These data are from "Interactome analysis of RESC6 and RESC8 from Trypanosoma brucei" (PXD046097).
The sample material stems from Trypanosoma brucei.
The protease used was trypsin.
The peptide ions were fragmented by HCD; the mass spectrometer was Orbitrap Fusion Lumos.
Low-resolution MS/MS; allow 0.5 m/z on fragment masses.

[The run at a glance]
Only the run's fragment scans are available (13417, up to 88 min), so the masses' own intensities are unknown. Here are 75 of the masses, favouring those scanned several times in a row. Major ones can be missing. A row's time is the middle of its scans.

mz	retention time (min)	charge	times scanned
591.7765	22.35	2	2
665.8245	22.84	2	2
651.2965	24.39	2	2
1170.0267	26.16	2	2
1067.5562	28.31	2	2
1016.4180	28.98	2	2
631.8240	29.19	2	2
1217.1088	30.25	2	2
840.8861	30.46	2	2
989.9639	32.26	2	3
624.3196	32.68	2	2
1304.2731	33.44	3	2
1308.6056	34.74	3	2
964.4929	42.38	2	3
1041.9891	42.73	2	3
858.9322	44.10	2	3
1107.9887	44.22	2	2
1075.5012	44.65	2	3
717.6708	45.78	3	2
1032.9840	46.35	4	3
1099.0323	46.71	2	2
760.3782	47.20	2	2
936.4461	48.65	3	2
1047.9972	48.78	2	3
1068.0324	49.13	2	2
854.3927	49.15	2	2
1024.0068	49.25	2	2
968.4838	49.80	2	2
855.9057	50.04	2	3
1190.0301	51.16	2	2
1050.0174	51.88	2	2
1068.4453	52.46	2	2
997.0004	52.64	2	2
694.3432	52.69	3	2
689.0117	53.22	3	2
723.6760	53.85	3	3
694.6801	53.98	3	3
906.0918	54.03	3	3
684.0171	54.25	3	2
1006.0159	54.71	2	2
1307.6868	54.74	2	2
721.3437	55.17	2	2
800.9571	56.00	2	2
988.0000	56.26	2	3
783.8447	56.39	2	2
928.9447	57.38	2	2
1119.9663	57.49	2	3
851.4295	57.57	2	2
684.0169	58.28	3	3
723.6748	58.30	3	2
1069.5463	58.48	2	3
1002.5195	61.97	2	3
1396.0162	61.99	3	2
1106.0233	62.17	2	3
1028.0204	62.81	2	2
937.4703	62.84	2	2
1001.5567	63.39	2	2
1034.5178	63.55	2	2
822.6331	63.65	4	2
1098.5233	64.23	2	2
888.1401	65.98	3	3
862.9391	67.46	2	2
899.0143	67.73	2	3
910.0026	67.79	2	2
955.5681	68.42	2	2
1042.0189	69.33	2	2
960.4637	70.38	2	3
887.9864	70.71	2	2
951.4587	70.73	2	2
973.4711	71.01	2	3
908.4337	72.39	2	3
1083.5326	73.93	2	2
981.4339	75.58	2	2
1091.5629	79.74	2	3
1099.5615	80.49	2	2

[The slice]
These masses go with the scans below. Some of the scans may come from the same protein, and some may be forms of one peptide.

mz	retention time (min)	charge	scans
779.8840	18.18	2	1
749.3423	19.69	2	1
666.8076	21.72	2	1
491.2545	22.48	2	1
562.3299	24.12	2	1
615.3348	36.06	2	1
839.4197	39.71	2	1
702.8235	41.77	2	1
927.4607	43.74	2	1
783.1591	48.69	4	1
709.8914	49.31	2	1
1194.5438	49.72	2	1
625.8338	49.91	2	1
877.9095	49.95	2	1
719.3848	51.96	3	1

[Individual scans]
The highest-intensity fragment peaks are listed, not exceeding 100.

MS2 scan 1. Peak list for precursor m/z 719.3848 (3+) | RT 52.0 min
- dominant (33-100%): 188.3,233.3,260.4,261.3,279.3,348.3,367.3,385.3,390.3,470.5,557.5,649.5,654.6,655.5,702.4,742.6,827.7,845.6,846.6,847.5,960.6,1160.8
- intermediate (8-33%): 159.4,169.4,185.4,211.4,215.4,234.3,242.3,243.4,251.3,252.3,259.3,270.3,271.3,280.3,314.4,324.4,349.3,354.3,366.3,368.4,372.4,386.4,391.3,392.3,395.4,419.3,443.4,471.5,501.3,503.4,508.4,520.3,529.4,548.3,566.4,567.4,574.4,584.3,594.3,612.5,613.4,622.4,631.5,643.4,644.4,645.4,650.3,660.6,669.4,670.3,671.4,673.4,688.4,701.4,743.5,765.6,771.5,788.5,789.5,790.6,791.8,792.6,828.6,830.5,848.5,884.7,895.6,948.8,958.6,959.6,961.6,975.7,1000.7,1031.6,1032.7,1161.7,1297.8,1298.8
Peaks accounted for: 260.4 [y2 +LK], 470.5 [y4 +PL], 557.5 [y5 +S], 279.3 [y5++], 654.6 [y6 +P], 895.6 [y8 +LQ], 1032.7 [y9 +H], 1160.8 [y11 +GA], 1297.8 [y12 +H], 649.5 [y12++], 742.6 [y13++ +W], 827.7 [y15++ +AV], 948.8 [y17++ +EL], 261.3 [b2 +ME], 390.3 [b3 +E], 503.4 [b4 +L], 574.4 [b5 +A], 673.4 [b6 +V], 631.5 [b11++], 242.3 [y2-H2O], 765.6 [y7-NH3], 233.3 [a2], 159.4 [imm. W], 471.5 [y4 M+1], 655.5 [y6 M+1], 1161.7 [y11 M+1], 1298.8 [y12 M+1]
Putative peptide: MEELAVWHGAHLQPSPLLK - very high, 99%
From: 3-hydroxyacyl-CoA dehydrogenase C-terminal domain-containing protein (Tb10.70.3190, Q38BJ2)

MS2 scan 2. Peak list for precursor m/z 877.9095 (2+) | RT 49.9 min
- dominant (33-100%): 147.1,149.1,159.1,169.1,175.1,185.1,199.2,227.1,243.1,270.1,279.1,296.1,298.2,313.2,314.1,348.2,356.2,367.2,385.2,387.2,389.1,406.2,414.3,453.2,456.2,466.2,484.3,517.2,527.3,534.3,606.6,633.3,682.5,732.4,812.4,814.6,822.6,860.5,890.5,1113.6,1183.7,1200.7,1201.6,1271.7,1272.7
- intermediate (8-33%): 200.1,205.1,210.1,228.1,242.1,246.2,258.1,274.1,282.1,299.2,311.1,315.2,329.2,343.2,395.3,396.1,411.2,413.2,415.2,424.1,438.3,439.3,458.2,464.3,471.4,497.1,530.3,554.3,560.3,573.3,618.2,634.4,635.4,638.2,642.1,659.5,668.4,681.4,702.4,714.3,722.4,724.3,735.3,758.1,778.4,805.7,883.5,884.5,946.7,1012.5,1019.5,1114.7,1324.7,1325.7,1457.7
Peaks accounted for: 147.1 [y1 +K], 246.2 [y2 +V], 406.2 [y3 +C[Carbamidomethyl]], 534.3 [y4 +Q], 681.4 [y5 +F], 812.4 [y6 +M], 883.5 [y7 +A], 1012.5 [y8 +E], 1113.6 [y9 +T], 1200.7 [y10 +S], 1271.7 [y11 +A], 1457.7 [y13 +SV], 169.1 [b2 +AP], 298.2 [b3 +E], 385.2 [b4 +S], 484.3 [b5 +V], 367.2 [b4-H2O], 270.1 [a3], 1114.7 [y9 M+1], 1201.6 [y10 M+1], 1272.7 [y11 M+1]
Putative peptide: APESVASTEAMFQC[Carbamidomethyl]VK - very high, 99%
From: Pentacotripeptide-repeat region of PRORP domain-containing protein (Tb11.02.5120, Q384U4)

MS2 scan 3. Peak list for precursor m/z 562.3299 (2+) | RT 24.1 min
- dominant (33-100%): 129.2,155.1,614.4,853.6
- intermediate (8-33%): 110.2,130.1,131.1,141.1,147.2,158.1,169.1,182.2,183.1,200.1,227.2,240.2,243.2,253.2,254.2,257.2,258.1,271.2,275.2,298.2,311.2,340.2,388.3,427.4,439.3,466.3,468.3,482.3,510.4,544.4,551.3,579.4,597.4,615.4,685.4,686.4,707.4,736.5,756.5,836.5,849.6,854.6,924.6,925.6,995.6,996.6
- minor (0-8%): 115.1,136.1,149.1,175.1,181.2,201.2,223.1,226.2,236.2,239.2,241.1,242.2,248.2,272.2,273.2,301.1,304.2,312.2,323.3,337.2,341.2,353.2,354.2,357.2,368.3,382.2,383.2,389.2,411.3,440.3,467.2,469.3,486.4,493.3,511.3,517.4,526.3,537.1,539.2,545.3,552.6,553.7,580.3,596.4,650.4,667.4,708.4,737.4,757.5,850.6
Peaks accounted for: 147.2 [y1 +K], 275.2 [y2 +Q], 388.3 [y3 +L], 517.4 [y4 +E], 614.4 [y5 +P], 685.4 [y6 +A], 756.5 [y7 +A], 853.6 [y8 +P], 427.4 [y8++], 924.6 [y9 +A], 995.6 [y10 +A], 200.1 [b2 +KA], 271.2 [b3 +A], 368.3 [b4 +P], 439.3 [b5 +A], 510.4 [b6 +A], 736.5 [b8 +PE], 849.6 [b9 +L], 129.2 [y1-H2O], 257.2 [y2-H2O], 596.4 [y5-H2O], 597.4 [y5-NH3], 667.4 [y6-H2O], 836.5 [y8-NH3], 182.2 [b2-H2O], 253.2 [b3-H2O], 493.3 [b6-NH3], 243.2 [a3], 411.3 [a5], 482.3 [a6], 579.4 [a7], 389.2 [y3 M+1], 511.3 [b6 M+1], 615.4 [y5 M+1], 686.4 [y6 M+1], 737.4 [b8 M+1], 757.5 [y7 M+1], 850.6 [b9 M+1], 854.6 [y8 M+1], 925.6 [y9 M+1], 996.6 [y10 M+1]
Putative peptide: KAAPAAPELQK - very high, 99%
From: 3-hydroxyacyl-CoA dehydrogenase C-terminal domain-containing protein (Tb10.70.3190, Q38BJ2)

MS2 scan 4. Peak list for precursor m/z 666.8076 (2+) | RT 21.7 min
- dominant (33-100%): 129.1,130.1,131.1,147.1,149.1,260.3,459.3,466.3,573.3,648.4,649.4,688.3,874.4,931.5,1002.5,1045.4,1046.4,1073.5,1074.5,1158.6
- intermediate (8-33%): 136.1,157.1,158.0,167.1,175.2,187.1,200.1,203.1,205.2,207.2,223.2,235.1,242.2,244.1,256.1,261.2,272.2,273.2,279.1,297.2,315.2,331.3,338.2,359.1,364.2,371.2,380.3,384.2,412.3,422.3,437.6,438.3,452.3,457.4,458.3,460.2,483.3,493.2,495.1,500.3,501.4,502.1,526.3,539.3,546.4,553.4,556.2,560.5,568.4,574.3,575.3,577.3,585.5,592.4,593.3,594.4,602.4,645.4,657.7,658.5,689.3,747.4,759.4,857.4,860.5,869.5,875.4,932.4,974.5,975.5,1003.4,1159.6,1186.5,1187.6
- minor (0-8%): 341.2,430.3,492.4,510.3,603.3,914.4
Peaks accounted for: 147.1 [y1 +K], 260.3 [y2 +L], 331.3 [y3 +A], 459.3 [y5 +GA], 645.4 [y7 +AD], 272.2 [b2 +RD], 458.3 [b4 +GE], 573.3 [b5 +D], 688.3 [b6 +D], 759.4 [b7 +A], 874.4 [b8 +D], 931.5 [b9 +G], 466.3 [b9++], 1002.5 [b10 +A], 1073.5 [b11 +A], 1186.5 [b12 +L], 556.2 [b5-NH3], 857.4 [b8-NH3], 914.4 [b9-NH3], 129.1 [a1], 244.1 [a2], 430.3 [a4], 460.2 [y5 M+1], 574.3 [b5 M+1], 689.3 [b6 M+1], 932.4 [b9 M+1], 1003.4 [b10 M+1], 1074.5 [b11 M+1], 1187.6 [b12 M+1]
Putative peptide: RDGEDDADGAALK - very high, 99%
From: C2 domain-containing protein (Tb07.28B13.500, Q57WH0)

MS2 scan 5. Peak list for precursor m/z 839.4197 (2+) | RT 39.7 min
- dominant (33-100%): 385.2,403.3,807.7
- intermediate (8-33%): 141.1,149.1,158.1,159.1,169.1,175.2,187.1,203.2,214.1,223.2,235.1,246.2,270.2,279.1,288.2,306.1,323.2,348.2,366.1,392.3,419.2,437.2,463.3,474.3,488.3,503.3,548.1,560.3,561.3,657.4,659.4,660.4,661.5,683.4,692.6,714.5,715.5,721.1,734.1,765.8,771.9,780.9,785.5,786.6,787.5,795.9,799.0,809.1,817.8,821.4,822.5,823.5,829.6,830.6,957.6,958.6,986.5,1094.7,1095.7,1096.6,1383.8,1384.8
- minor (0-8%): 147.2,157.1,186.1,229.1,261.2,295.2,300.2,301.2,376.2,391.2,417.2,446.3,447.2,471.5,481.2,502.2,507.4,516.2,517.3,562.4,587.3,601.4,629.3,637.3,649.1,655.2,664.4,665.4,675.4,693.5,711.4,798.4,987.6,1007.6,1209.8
Peaks accounted for: 175.2 [y1 +R], 288.2 [y2 +L], 417.2 [y3 +E], 488.3 [y4 +A], 601.4 [y5 +I], 714.5 [y6 +L], 829.6 [y7 +D], 957.6 [y8 +K], 1094.7 [y9 +H], 548.1 [y9++], 1209.8 [y10 +D], 649.1 [y11++ +S], 1383.8 [y12 +S], 692.6 [y12++], 295.2 [b2 +FM[Oxidation]], 157.1 [y1-H2O], 270.2 [y2-H2O], 821.4 [a7], 715.5 [y6 M+1], 958.6 [y8 M+1], 1095.7 [y9 M+1], 1384.8 [y12 M+1]
Putative peptide: FM[Oxidation]SSDHKDLIAELR - very high, 99%
From: Uncharacterized protein (Tb03.25B21.124, Q57XJ6)

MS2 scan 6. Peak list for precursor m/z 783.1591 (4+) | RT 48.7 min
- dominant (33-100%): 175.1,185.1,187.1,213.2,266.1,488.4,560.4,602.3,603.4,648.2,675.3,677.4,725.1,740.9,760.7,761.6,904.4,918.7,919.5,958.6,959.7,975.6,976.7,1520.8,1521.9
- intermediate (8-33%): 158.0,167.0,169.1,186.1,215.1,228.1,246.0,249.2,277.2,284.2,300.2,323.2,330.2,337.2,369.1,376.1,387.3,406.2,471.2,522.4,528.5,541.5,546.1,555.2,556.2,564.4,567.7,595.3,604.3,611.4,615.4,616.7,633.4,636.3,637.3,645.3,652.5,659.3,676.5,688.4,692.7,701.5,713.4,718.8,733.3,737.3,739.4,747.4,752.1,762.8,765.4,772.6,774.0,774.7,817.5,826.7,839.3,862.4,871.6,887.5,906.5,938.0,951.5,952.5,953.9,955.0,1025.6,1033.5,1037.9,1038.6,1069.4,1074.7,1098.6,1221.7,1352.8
Peaks accounted for: 175.1 [y1 +R], 406.2 [y4 +SGS], 602.3 [y6 +PV], 817.5 [y8 +SK], 904.4 [y9 +S], 975.6 [y10 +A], 1074.7 [y11 +V], 1221.7 [y12 +F], 611.4 [y12++], 1520.8 [y15 +PSD], 826.7 [y16++ +M], 918.7 [y18++ +PS], 953.9 [y19++ +A], 692.7 [y21+++ +PA], 725.1 [y22+++ +P], 169.1 [b2 +AP], 284.2 [b3 +D], 677.4 [b7], 887.5 [b9 +PL], 958.6 [b10 +A], 528.5 [b11++ +P], 648.2 [b14++ +PAA], 938.0 [b29+++], 158.0 [y1-NH3], 713.4 [y7-NH3], 603.4 [y6 M+1], 959.7 [b10 M+1], 1521.9 [y15 M+1]
Putative peptide: APDPPKAPLAPPAAPSMPSDFVASSKPVSGSR - very high, 99%
From: 3-hydroxyacyl-CoA dehydrogenase C-terminal domain-containing protein (Tb10.70.3190, Q38BJ2)

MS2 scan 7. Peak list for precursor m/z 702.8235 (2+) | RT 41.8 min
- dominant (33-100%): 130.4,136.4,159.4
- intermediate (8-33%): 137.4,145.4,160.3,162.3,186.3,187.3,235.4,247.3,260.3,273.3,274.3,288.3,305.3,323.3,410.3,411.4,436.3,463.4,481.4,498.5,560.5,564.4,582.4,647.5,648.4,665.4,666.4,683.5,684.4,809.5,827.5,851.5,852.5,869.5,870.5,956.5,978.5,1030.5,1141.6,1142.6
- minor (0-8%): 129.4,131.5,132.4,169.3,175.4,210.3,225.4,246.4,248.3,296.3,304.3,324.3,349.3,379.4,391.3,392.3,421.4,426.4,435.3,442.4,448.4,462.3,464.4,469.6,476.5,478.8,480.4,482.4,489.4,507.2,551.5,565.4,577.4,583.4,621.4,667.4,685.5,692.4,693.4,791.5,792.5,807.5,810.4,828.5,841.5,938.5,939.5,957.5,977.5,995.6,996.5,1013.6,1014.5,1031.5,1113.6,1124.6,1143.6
Peaks accounted for: no ion series assigned
Putative peptide: unknown

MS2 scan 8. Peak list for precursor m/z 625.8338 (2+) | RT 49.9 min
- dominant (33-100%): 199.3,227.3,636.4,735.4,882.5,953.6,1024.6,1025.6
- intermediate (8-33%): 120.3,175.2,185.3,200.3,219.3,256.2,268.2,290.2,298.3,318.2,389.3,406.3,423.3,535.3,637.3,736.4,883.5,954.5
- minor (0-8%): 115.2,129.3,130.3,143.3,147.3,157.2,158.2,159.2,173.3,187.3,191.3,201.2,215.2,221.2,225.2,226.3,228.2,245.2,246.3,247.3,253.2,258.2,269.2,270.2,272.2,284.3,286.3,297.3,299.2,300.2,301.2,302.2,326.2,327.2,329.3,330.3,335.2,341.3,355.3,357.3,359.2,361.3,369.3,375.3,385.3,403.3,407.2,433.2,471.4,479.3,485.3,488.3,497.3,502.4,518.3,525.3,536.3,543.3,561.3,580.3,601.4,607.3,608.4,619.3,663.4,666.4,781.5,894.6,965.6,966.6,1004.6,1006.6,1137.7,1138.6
Peaks accounted for: 175.2 [y1 +R], 335.2 [y2 +C[Carbamidomethyl]], 406.3 [y3 +A], 535.3 [y4 +E], 636.4 [y5 +T], 735.4 [y6 +V], 882.5 [y7 +F], 953.6 [y8 +A], 1024.6 [y9 +A], 1137.7 [y10 +I], 227.3 [b2 +LI], 298.3 [b3 +A], 369.3 [b4 +A], 157.2 [y1-H2O], 318.2 [y2-NH3], 389.3 [y3-NH3], 518.3 [y4-NH3], 619.3 [y5-NH3], 1006.6 [y9-H2O], 199.3 [a2], 341.3 [a4], 120.3 [imm. F], 407.2 [y3 M+1], 536.3 [y4 M+1], 637.3 [y5 M+1], 736.4 [y6 M+1], 883.5 [y7 M+1], 954.5 [y8 M+1], 1025.6 [y9 M+1], 1138.6 [y10 M+1]
Putative peptide: LIAAFVTEAC[Carbamidomethyl]R - very high, 99%
From: 3-hydroxyacyl-CoA dehydrogenase C-terminal domain-containing protein (Tb10.70.3190, Q38BJ2)

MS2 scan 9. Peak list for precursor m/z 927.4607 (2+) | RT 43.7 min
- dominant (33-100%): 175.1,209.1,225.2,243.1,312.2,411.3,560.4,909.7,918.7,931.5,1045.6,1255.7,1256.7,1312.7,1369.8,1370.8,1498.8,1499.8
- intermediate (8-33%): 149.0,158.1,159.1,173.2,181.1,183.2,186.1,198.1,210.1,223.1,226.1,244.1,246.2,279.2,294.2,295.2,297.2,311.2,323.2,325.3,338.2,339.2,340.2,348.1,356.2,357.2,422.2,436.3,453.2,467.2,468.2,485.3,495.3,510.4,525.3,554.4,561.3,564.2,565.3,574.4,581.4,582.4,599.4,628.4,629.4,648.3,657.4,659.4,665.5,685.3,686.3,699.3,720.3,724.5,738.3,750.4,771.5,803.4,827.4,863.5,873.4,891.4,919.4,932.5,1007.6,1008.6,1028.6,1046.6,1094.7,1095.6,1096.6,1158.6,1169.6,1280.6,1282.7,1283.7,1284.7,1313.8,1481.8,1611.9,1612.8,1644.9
Peaks accounted for: 175.1 [y1 +R], 312.2 [y2 +H], 411.3 [y3 +V], 510.4 [y4 +V], 657.4 [y5 +F], 771.5 [y6 +N], 931.5 [y7 +C[Carbamidomethyl]], 1045.6 [y8 +N], 1158.6 [y9 +I], 1255.7 [y10 +P], 628.4 [y10++], 1312.7 [y11 +G], 1369.8 [y12 +G], 1498.8 [y13 +E], 1611.9 [y14 +L], 863.5 [y15++ +N], 243.1 [b2 +QN], 356.2 [b3 +L], 485.3 [b4 +E], 599.4 [b6 +GG], 158.1 [y1-NH3], 294.2 [y2-H2O], 1028.6 [y8-NH3], 1481.8 [y13-NH3], 225.2 [b2-H2O], 338.2 [b3-H2O], 339.2 [b3-NH3], 467.2 [b4-H2O], 525.3 [b5-NH3], 581.4 [b6-H2O], 582.4 [b6-NH3], 918.7 [precursor-H2O++], 932.5 [y7 M+1], 1046.6 [y8 M+1], 1256.7 [y10 M+1], 1313.8 [y11 M+1], 1370.8 [y12 M+1], 1499.8 [y13 M+1], 1612.8 [y14 M+1]
Putative peptide: QNLEGGPINC[Carbamidomethyl]NFVVHR - very high, 99%
From: C2 domain-containing protein (Tb07.28B13.500, Q57WH0)

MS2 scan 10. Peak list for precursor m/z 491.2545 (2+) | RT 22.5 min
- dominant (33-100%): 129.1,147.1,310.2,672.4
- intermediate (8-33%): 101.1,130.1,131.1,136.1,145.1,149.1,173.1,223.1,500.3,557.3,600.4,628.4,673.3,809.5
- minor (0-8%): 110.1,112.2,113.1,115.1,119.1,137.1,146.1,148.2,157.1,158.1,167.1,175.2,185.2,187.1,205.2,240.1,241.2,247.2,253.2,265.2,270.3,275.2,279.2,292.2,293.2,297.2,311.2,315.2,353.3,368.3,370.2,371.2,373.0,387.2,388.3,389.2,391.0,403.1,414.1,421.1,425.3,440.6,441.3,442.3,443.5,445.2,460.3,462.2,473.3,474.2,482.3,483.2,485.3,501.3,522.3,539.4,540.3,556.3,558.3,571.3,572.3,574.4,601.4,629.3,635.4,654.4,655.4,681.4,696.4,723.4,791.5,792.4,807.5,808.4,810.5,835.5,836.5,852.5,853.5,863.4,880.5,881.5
Peaks accounted for: 147.1 [y1 +K], 310.2 [y2 +Y], 696.4 [y5 +RDD], 809.5 [y6 +L], 880.5 [y7 +A], 173.1 [b2 +TA], 442.3 [b4 +LR], 557.3 [b5 +D], 672.4 [b6 +D], 835.5 [b7 +Y], 129.1 [y1-H2O], 292.2 [y2-H2O], 522.3 [y4-H2O], 863.4 [y7-NH3], 539.4 [b5-H2O], 654.4 [b6-H2O], 145.1 [a2], 136.1 [imm. Y], 558.3 [b5 M+1], 673.3 [b6 M+1], 810.5 [y6 M+1], 836.5 [b7 M+1], 881.5 [y7 M+1]
Putative peptide: TALRDDYK - very high, 99%
From: Uncharacterized protein (Tb03.25B21.124, Q57XJ6)

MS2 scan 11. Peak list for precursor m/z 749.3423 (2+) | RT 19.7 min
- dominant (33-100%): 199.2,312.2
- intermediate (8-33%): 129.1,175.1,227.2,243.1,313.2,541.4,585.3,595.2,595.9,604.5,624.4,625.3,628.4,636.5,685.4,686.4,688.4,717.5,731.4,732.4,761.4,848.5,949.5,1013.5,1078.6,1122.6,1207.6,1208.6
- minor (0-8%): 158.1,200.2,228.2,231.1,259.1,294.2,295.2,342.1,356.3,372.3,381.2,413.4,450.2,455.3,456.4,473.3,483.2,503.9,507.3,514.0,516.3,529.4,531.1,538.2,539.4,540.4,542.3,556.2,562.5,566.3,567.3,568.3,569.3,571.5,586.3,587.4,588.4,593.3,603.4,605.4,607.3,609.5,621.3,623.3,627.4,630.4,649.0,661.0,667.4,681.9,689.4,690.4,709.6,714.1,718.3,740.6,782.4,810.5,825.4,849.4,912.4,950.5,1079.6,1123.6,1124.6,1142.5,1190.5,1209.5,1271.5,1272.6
Peaks accounted for: 175.1 [y1 +R], 312.2 [y2 +H], 541.4 [y4 +ND], 688.4 [y5 +M[Oxidation]], 825.4 [y6 +H], 912.4 [y7 +S], 1013.5 [y8 +T], 1142.5 [y9 +E], 1271.5 [y10 +E], 636.5 [y10++], 227.2 [b2 +LI], 356.3 [b3 +E], 810.5 [b7], 158.1 [y1-NH3], 294.2 [y2-H2O], 199.2 [a2], 689.4 [y5 M+1]
Putative peptide: LIEETSHM[Oxidation]NDHR - very high, 99%
From: 3-hydroxyacyl-CoA dehydrogenase C-terminal domain-containing protein (Tb10.70.3190, Q38BJ2)

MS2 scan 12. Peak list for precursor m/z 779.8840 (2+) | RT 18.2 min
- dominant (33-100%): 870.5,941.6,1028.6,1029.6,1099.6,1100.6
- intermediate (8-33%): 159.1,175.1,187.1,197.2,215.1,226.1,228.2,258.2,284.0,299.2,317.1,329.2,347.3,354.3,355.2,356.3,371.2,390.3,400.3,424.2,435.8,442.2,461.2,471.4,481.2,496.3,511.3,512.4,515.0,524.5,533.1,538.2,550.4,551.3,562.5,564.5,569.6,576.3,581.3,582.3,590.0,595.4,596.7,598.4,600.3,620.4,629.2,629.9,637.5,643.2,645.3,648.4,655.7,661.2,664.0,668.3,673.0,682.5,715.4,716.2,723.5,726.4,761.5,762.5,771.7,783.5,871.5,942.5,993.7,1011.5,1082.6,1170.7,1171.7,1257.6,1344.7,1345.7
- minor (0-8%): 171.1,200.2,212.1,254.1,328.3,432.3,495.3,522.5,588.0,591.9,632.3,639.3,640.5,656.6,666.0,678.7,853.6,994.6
Peaks accounted for: 175.1 [y1 +R], 390.3 [y3 +SQ], 461.2 [y4 +A], 598.4 [y5 +H], 726.4 [y6 +Q], 783.5 [y7 +G], 870.5 [y8 +S], 435.8 [y8++], 941.6 [y9 +A], 471.4 [y9++], 1028.6 [y10 +S], 515.0 [y10++], 1099.6 [y11 +A], 1170.7 [y12 +A], 1257.6 [y13 +S], 1344.7 [y14 +S], 673.0 [y14++], 723.5 [y15++ +T], 215.1 [b2 +LT], 581.3 [y5-NH3], 853.6 [y8-NH3], 1011.5 [y10-NH3], 197.2 [b2-H2O], 371.2 [b4-H2O], 600.3 [b7-H2O], 187.1 [a2], 432.3 [a5], 871.5 [y8 M+1], 942.5 [y9 M+1], 1029.6 [y10 M+1], 1100.6 [y11 M+1], 1171.7 [y12 M+1], 1345.7 [y14 M+1]
Putative peptide: LTSSAASASGQHASQR - very high, 99%
From: CH-like domain-containing protein (Tb08.29H22.870, Q57VY9)

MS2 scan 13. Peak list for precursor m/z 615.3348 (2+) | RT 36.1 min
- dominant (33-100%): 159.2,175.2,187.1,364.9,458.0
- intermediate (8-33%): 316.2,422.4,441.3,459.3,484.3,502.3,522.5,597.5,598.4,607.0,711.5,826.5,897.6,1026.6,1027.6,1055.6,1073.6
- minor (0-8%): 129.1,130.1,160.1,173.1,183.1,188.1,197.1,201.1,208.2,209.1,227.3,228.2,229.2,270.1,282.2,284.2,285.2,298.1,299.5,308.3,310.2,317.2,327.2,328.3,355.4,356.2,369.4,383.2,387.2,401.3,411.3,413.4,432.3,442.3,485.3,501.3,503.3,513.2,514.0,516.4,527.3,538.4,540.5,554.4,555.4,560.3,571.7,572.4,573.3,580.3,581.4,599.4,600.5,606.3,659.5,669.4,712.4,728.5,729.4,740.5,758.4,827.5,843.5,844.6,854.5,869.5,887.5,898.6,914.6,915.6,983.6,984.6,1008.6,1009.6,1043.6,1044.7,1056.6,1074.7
Peaks accounted for: 175.2 [y1 +R], 516.4 [y4 +ELV], 728.5 [y6 +VI], 364.9 [y6++], 422.4 [y7++ +D], 914.6 [y8 +A], 458.0 [y8++], 229.2 [b2 +MP], 316.2 [b3 +S], 502.3 [b5 +AD], 1055.6 [b10], 711.5 [y6-NH3], 826.5 [y7-NH3], 897.6 [y8-NH3], 983.6 [y9-H2O], 298.1 [b3-H2O], 484.3 [b5-H2O], 201.1 [a2], 485.3 [b5-H2O M+1], 503.3 [b5 M+1], 712.4 [y6-NH3 M+1], 729.4 [y6 M+1], 827.5 [y7-NH3 M+1], 898.6 [y8-NH3 M+1], 915.6 [y8 M+1], 1056.6 [b10 M+1]
Putative peptide: MPSADVIELVR - very high, 99%
From: Phosphatase, putative (Tb11.01.5450, Q382E9)

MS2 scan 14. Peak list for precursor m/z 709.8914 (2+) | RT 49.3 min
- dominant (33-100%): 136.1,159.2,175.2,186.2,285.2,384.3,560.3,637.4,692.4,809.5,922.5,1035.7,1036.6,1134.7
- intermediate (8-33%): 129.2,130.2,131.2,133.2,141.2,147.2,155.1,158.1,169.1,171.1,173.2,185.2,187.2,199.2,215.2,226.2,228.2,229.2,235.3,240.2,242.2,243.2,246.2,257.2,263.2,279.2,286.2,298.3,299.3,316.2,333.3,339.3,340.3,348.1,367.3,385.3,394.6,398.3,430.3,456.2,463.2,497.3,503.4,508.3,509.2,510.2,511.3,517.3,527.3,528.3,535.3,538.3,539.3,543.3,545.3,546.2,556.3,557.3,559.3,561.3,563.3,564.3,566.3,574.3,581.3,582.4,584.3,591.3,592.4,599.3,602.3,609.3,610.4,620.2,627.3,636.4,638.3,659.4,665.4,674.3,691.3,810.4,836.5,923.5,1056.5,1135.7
Peaks accounted for: 175.2 [y1 +R], 246.2 [y2 +A], 508.3 [y4 +YV], 637.4 [y5 +E], 809.5 [y7 +GD], 922.5 [y8 +I], 1035.7 [y9 +L], 1134.7 [y10 +V], 186.2 [b2 +AN], 285.2 [b3 +V], 384.3 [b4 +V], 497.3 [b5 +L], 228.2 [y2-H2O], 169.1 [b2-NH3], 367.3 [b4-NH3], 257.2 [a3], 158.1 [a2 or y1-NH3], 136.1 [imm. Y], 638.3 [y5 M+1], 810.4 [y7 M+1], 923.5 [y8 M+1], 1036.6 [y9 M+1], 1135.7 [y10 M+1]
Putative peptide: ANVVLIGDEYVAR - very high, 99%
From: 3-hydroxyacyl-CoA dehydrogenase C-terminal domain-containing protein (Tb10.70.3190, Q38BJ2)

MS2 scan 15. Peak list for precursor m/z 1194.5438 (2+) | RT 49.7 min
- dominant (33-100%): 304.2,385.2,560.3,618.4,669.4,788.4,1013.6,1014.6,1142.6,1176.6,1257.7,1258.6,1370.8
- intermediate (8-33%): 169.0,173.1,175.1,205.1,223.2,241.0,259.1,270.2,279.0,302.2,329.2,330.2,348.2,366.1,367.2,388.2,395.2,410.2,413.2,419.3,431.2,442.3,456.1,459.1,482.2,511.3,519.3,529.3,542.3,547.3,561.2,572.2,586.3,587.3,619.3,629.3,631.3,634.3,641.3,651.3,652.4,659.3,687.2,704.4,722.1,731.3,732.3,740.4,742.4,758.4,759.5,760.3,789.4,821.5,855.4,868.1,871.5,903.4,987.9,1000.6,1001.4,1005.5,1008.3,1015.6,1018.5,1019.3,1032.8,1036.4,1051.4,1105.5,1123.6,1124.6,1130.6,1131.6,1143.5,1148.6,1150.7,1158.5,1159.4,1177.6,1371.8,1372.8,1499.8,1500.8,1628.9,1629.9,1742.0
Peaks accounted for: 175.1 [y1 +R], 304.2 [y2 +E], 419.3 [y3 +D], 547.3 [y5 +GA], 618.4 [y6 +A], 731.3 [y7 +L], 788.4 [y8 +G], 1013.6 [y10 +PQ], 1142.6 [y11 +E], 1257.7 [y12 +D], 1370.8 [y13 +L], 1499.8 [y14 +E], 1628.9 [y15 +E], 1742.0 [y16 +L], 173.1 [b2 +TA], 302.2 [b3 +E], 431.2 [b4 +E], 560.3 [b5 +E], 760.3 [b7 +SL], 1018.5 [b9 +EE], 1131.6 [b10 +L], 529.3 [y5-H2O], 413.2 [b4-H2O], 542.3 [b5-H2O], 629.3 [b6-H2O], 742.4 [b7-H2O], 871.5 [b8-H2O], 732.3 [a7], 561.2 [b5 M+1], 789.4 [y8 M+1], 1014.6 [y10 M+1], 1019.3 [b9 M+1], 1143.5 [y11 M+1], 1258.6 [y12 M+1], 1371.8 [y13 M+1], 1500.8 [y14 M+1], 1629.9 [y15 M+1]
Putative peptide: TAEEESLEELDEPQGLAGADER - very high, 99%
From: C2 domain-containing protein (Tb07.28B13.500, Q57WH0)

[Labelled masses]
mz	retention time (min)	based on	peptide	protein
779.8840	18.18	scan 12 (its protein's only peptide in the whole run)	LTSSAASASGQHASQR	Tb08.29H22.870 (rests on one peptide)
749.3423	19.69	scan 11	LIEETSHM[Oxidation]NDHR	3-hydroxyacyl-CoA dehydrogenase C-terminal domain-containing protein (Q38BJ2)
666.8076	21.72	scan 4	RDGEDDADGAALK	Tb07.28B13.500
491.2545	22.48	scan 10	TALRDDYK	Tb03.25B21.124
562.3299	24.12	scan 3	KAAPAAPELQK	3-hydroxyacyl-CoA dehydrogenase C-terminal domain-containing protein (Q38BJ2)
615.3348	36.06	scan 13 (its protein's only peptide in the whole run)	MPSADVIELVR	Phosphatase, putative (Q382E9) (rests on one peptide)
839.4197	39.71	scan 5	FM[Oxidation]SSDHKDLIAELR	Tb03.25B21.124
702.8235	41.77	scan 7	not assigned	-
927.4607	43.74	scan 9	QNLEGGPINC[Carbamidomethyl]NFVVHR	Tb07.28B13.500
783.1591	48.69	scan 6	APDPPKAPLAPPAAPSMPSDFVASSKPVSGSR	3-hydroxyacyl-CoA dehydrogenase C-terminal domain-containing protein (Q38BJ2)
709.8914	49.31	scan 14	ANVVLIGDEYVAR	3-hydroxyacyl-CoA dehydrogenase C-terminal domain-containing protein (Q38BJ2)
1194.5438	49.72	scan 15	TAEEESLEELDEPQGLAGADER	Tb07.28B13.500
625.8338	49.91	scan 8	LIAAFVTEAC[Carbamidomethyl]R	3-hydroxyacyl-CoA dehydrogenase C-terminal domain-containing protein (Q38BJ2)
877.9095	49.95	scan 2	APESVASTEAMFQC[Carbamidomethyl]VK	Pentacotripeptide-repeat region of PRORP domain-containing protein (Q384U4)
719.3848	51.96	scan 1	MEELAVWHGAHLQPSPLLK	3-hydroxyacyl-CoA dehydrogenase C-terminal domain-containing protein (Q38BJ2)

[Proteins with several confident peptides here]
- Scans 1, 3, 6, 8, 11 and 14: 6 peptides of 3-hydroxyacyl-CoA dehydrogenase C-terminal domain-containing protein (Tb10.70.3190, Q38BJ2). These scans cover residues 38-48, 276-307, 876-888, 959-969, 1008-1019 and 1143-1161 of its 1183 residues.
- Scans 4, 9 and 15: 3 peptides of C2 domain-containing protein (Tb07.28B13.500, Q57WH0). These scans cover residues 258-286 and 950-971 of its 1241 residues.
- Scans 5 and 10: 2 peptides of Uncharacterized protein (Tb03.25B21.124, Q57XJ6). These scans cover residues 135-142 and 340-353 of its 483 residues.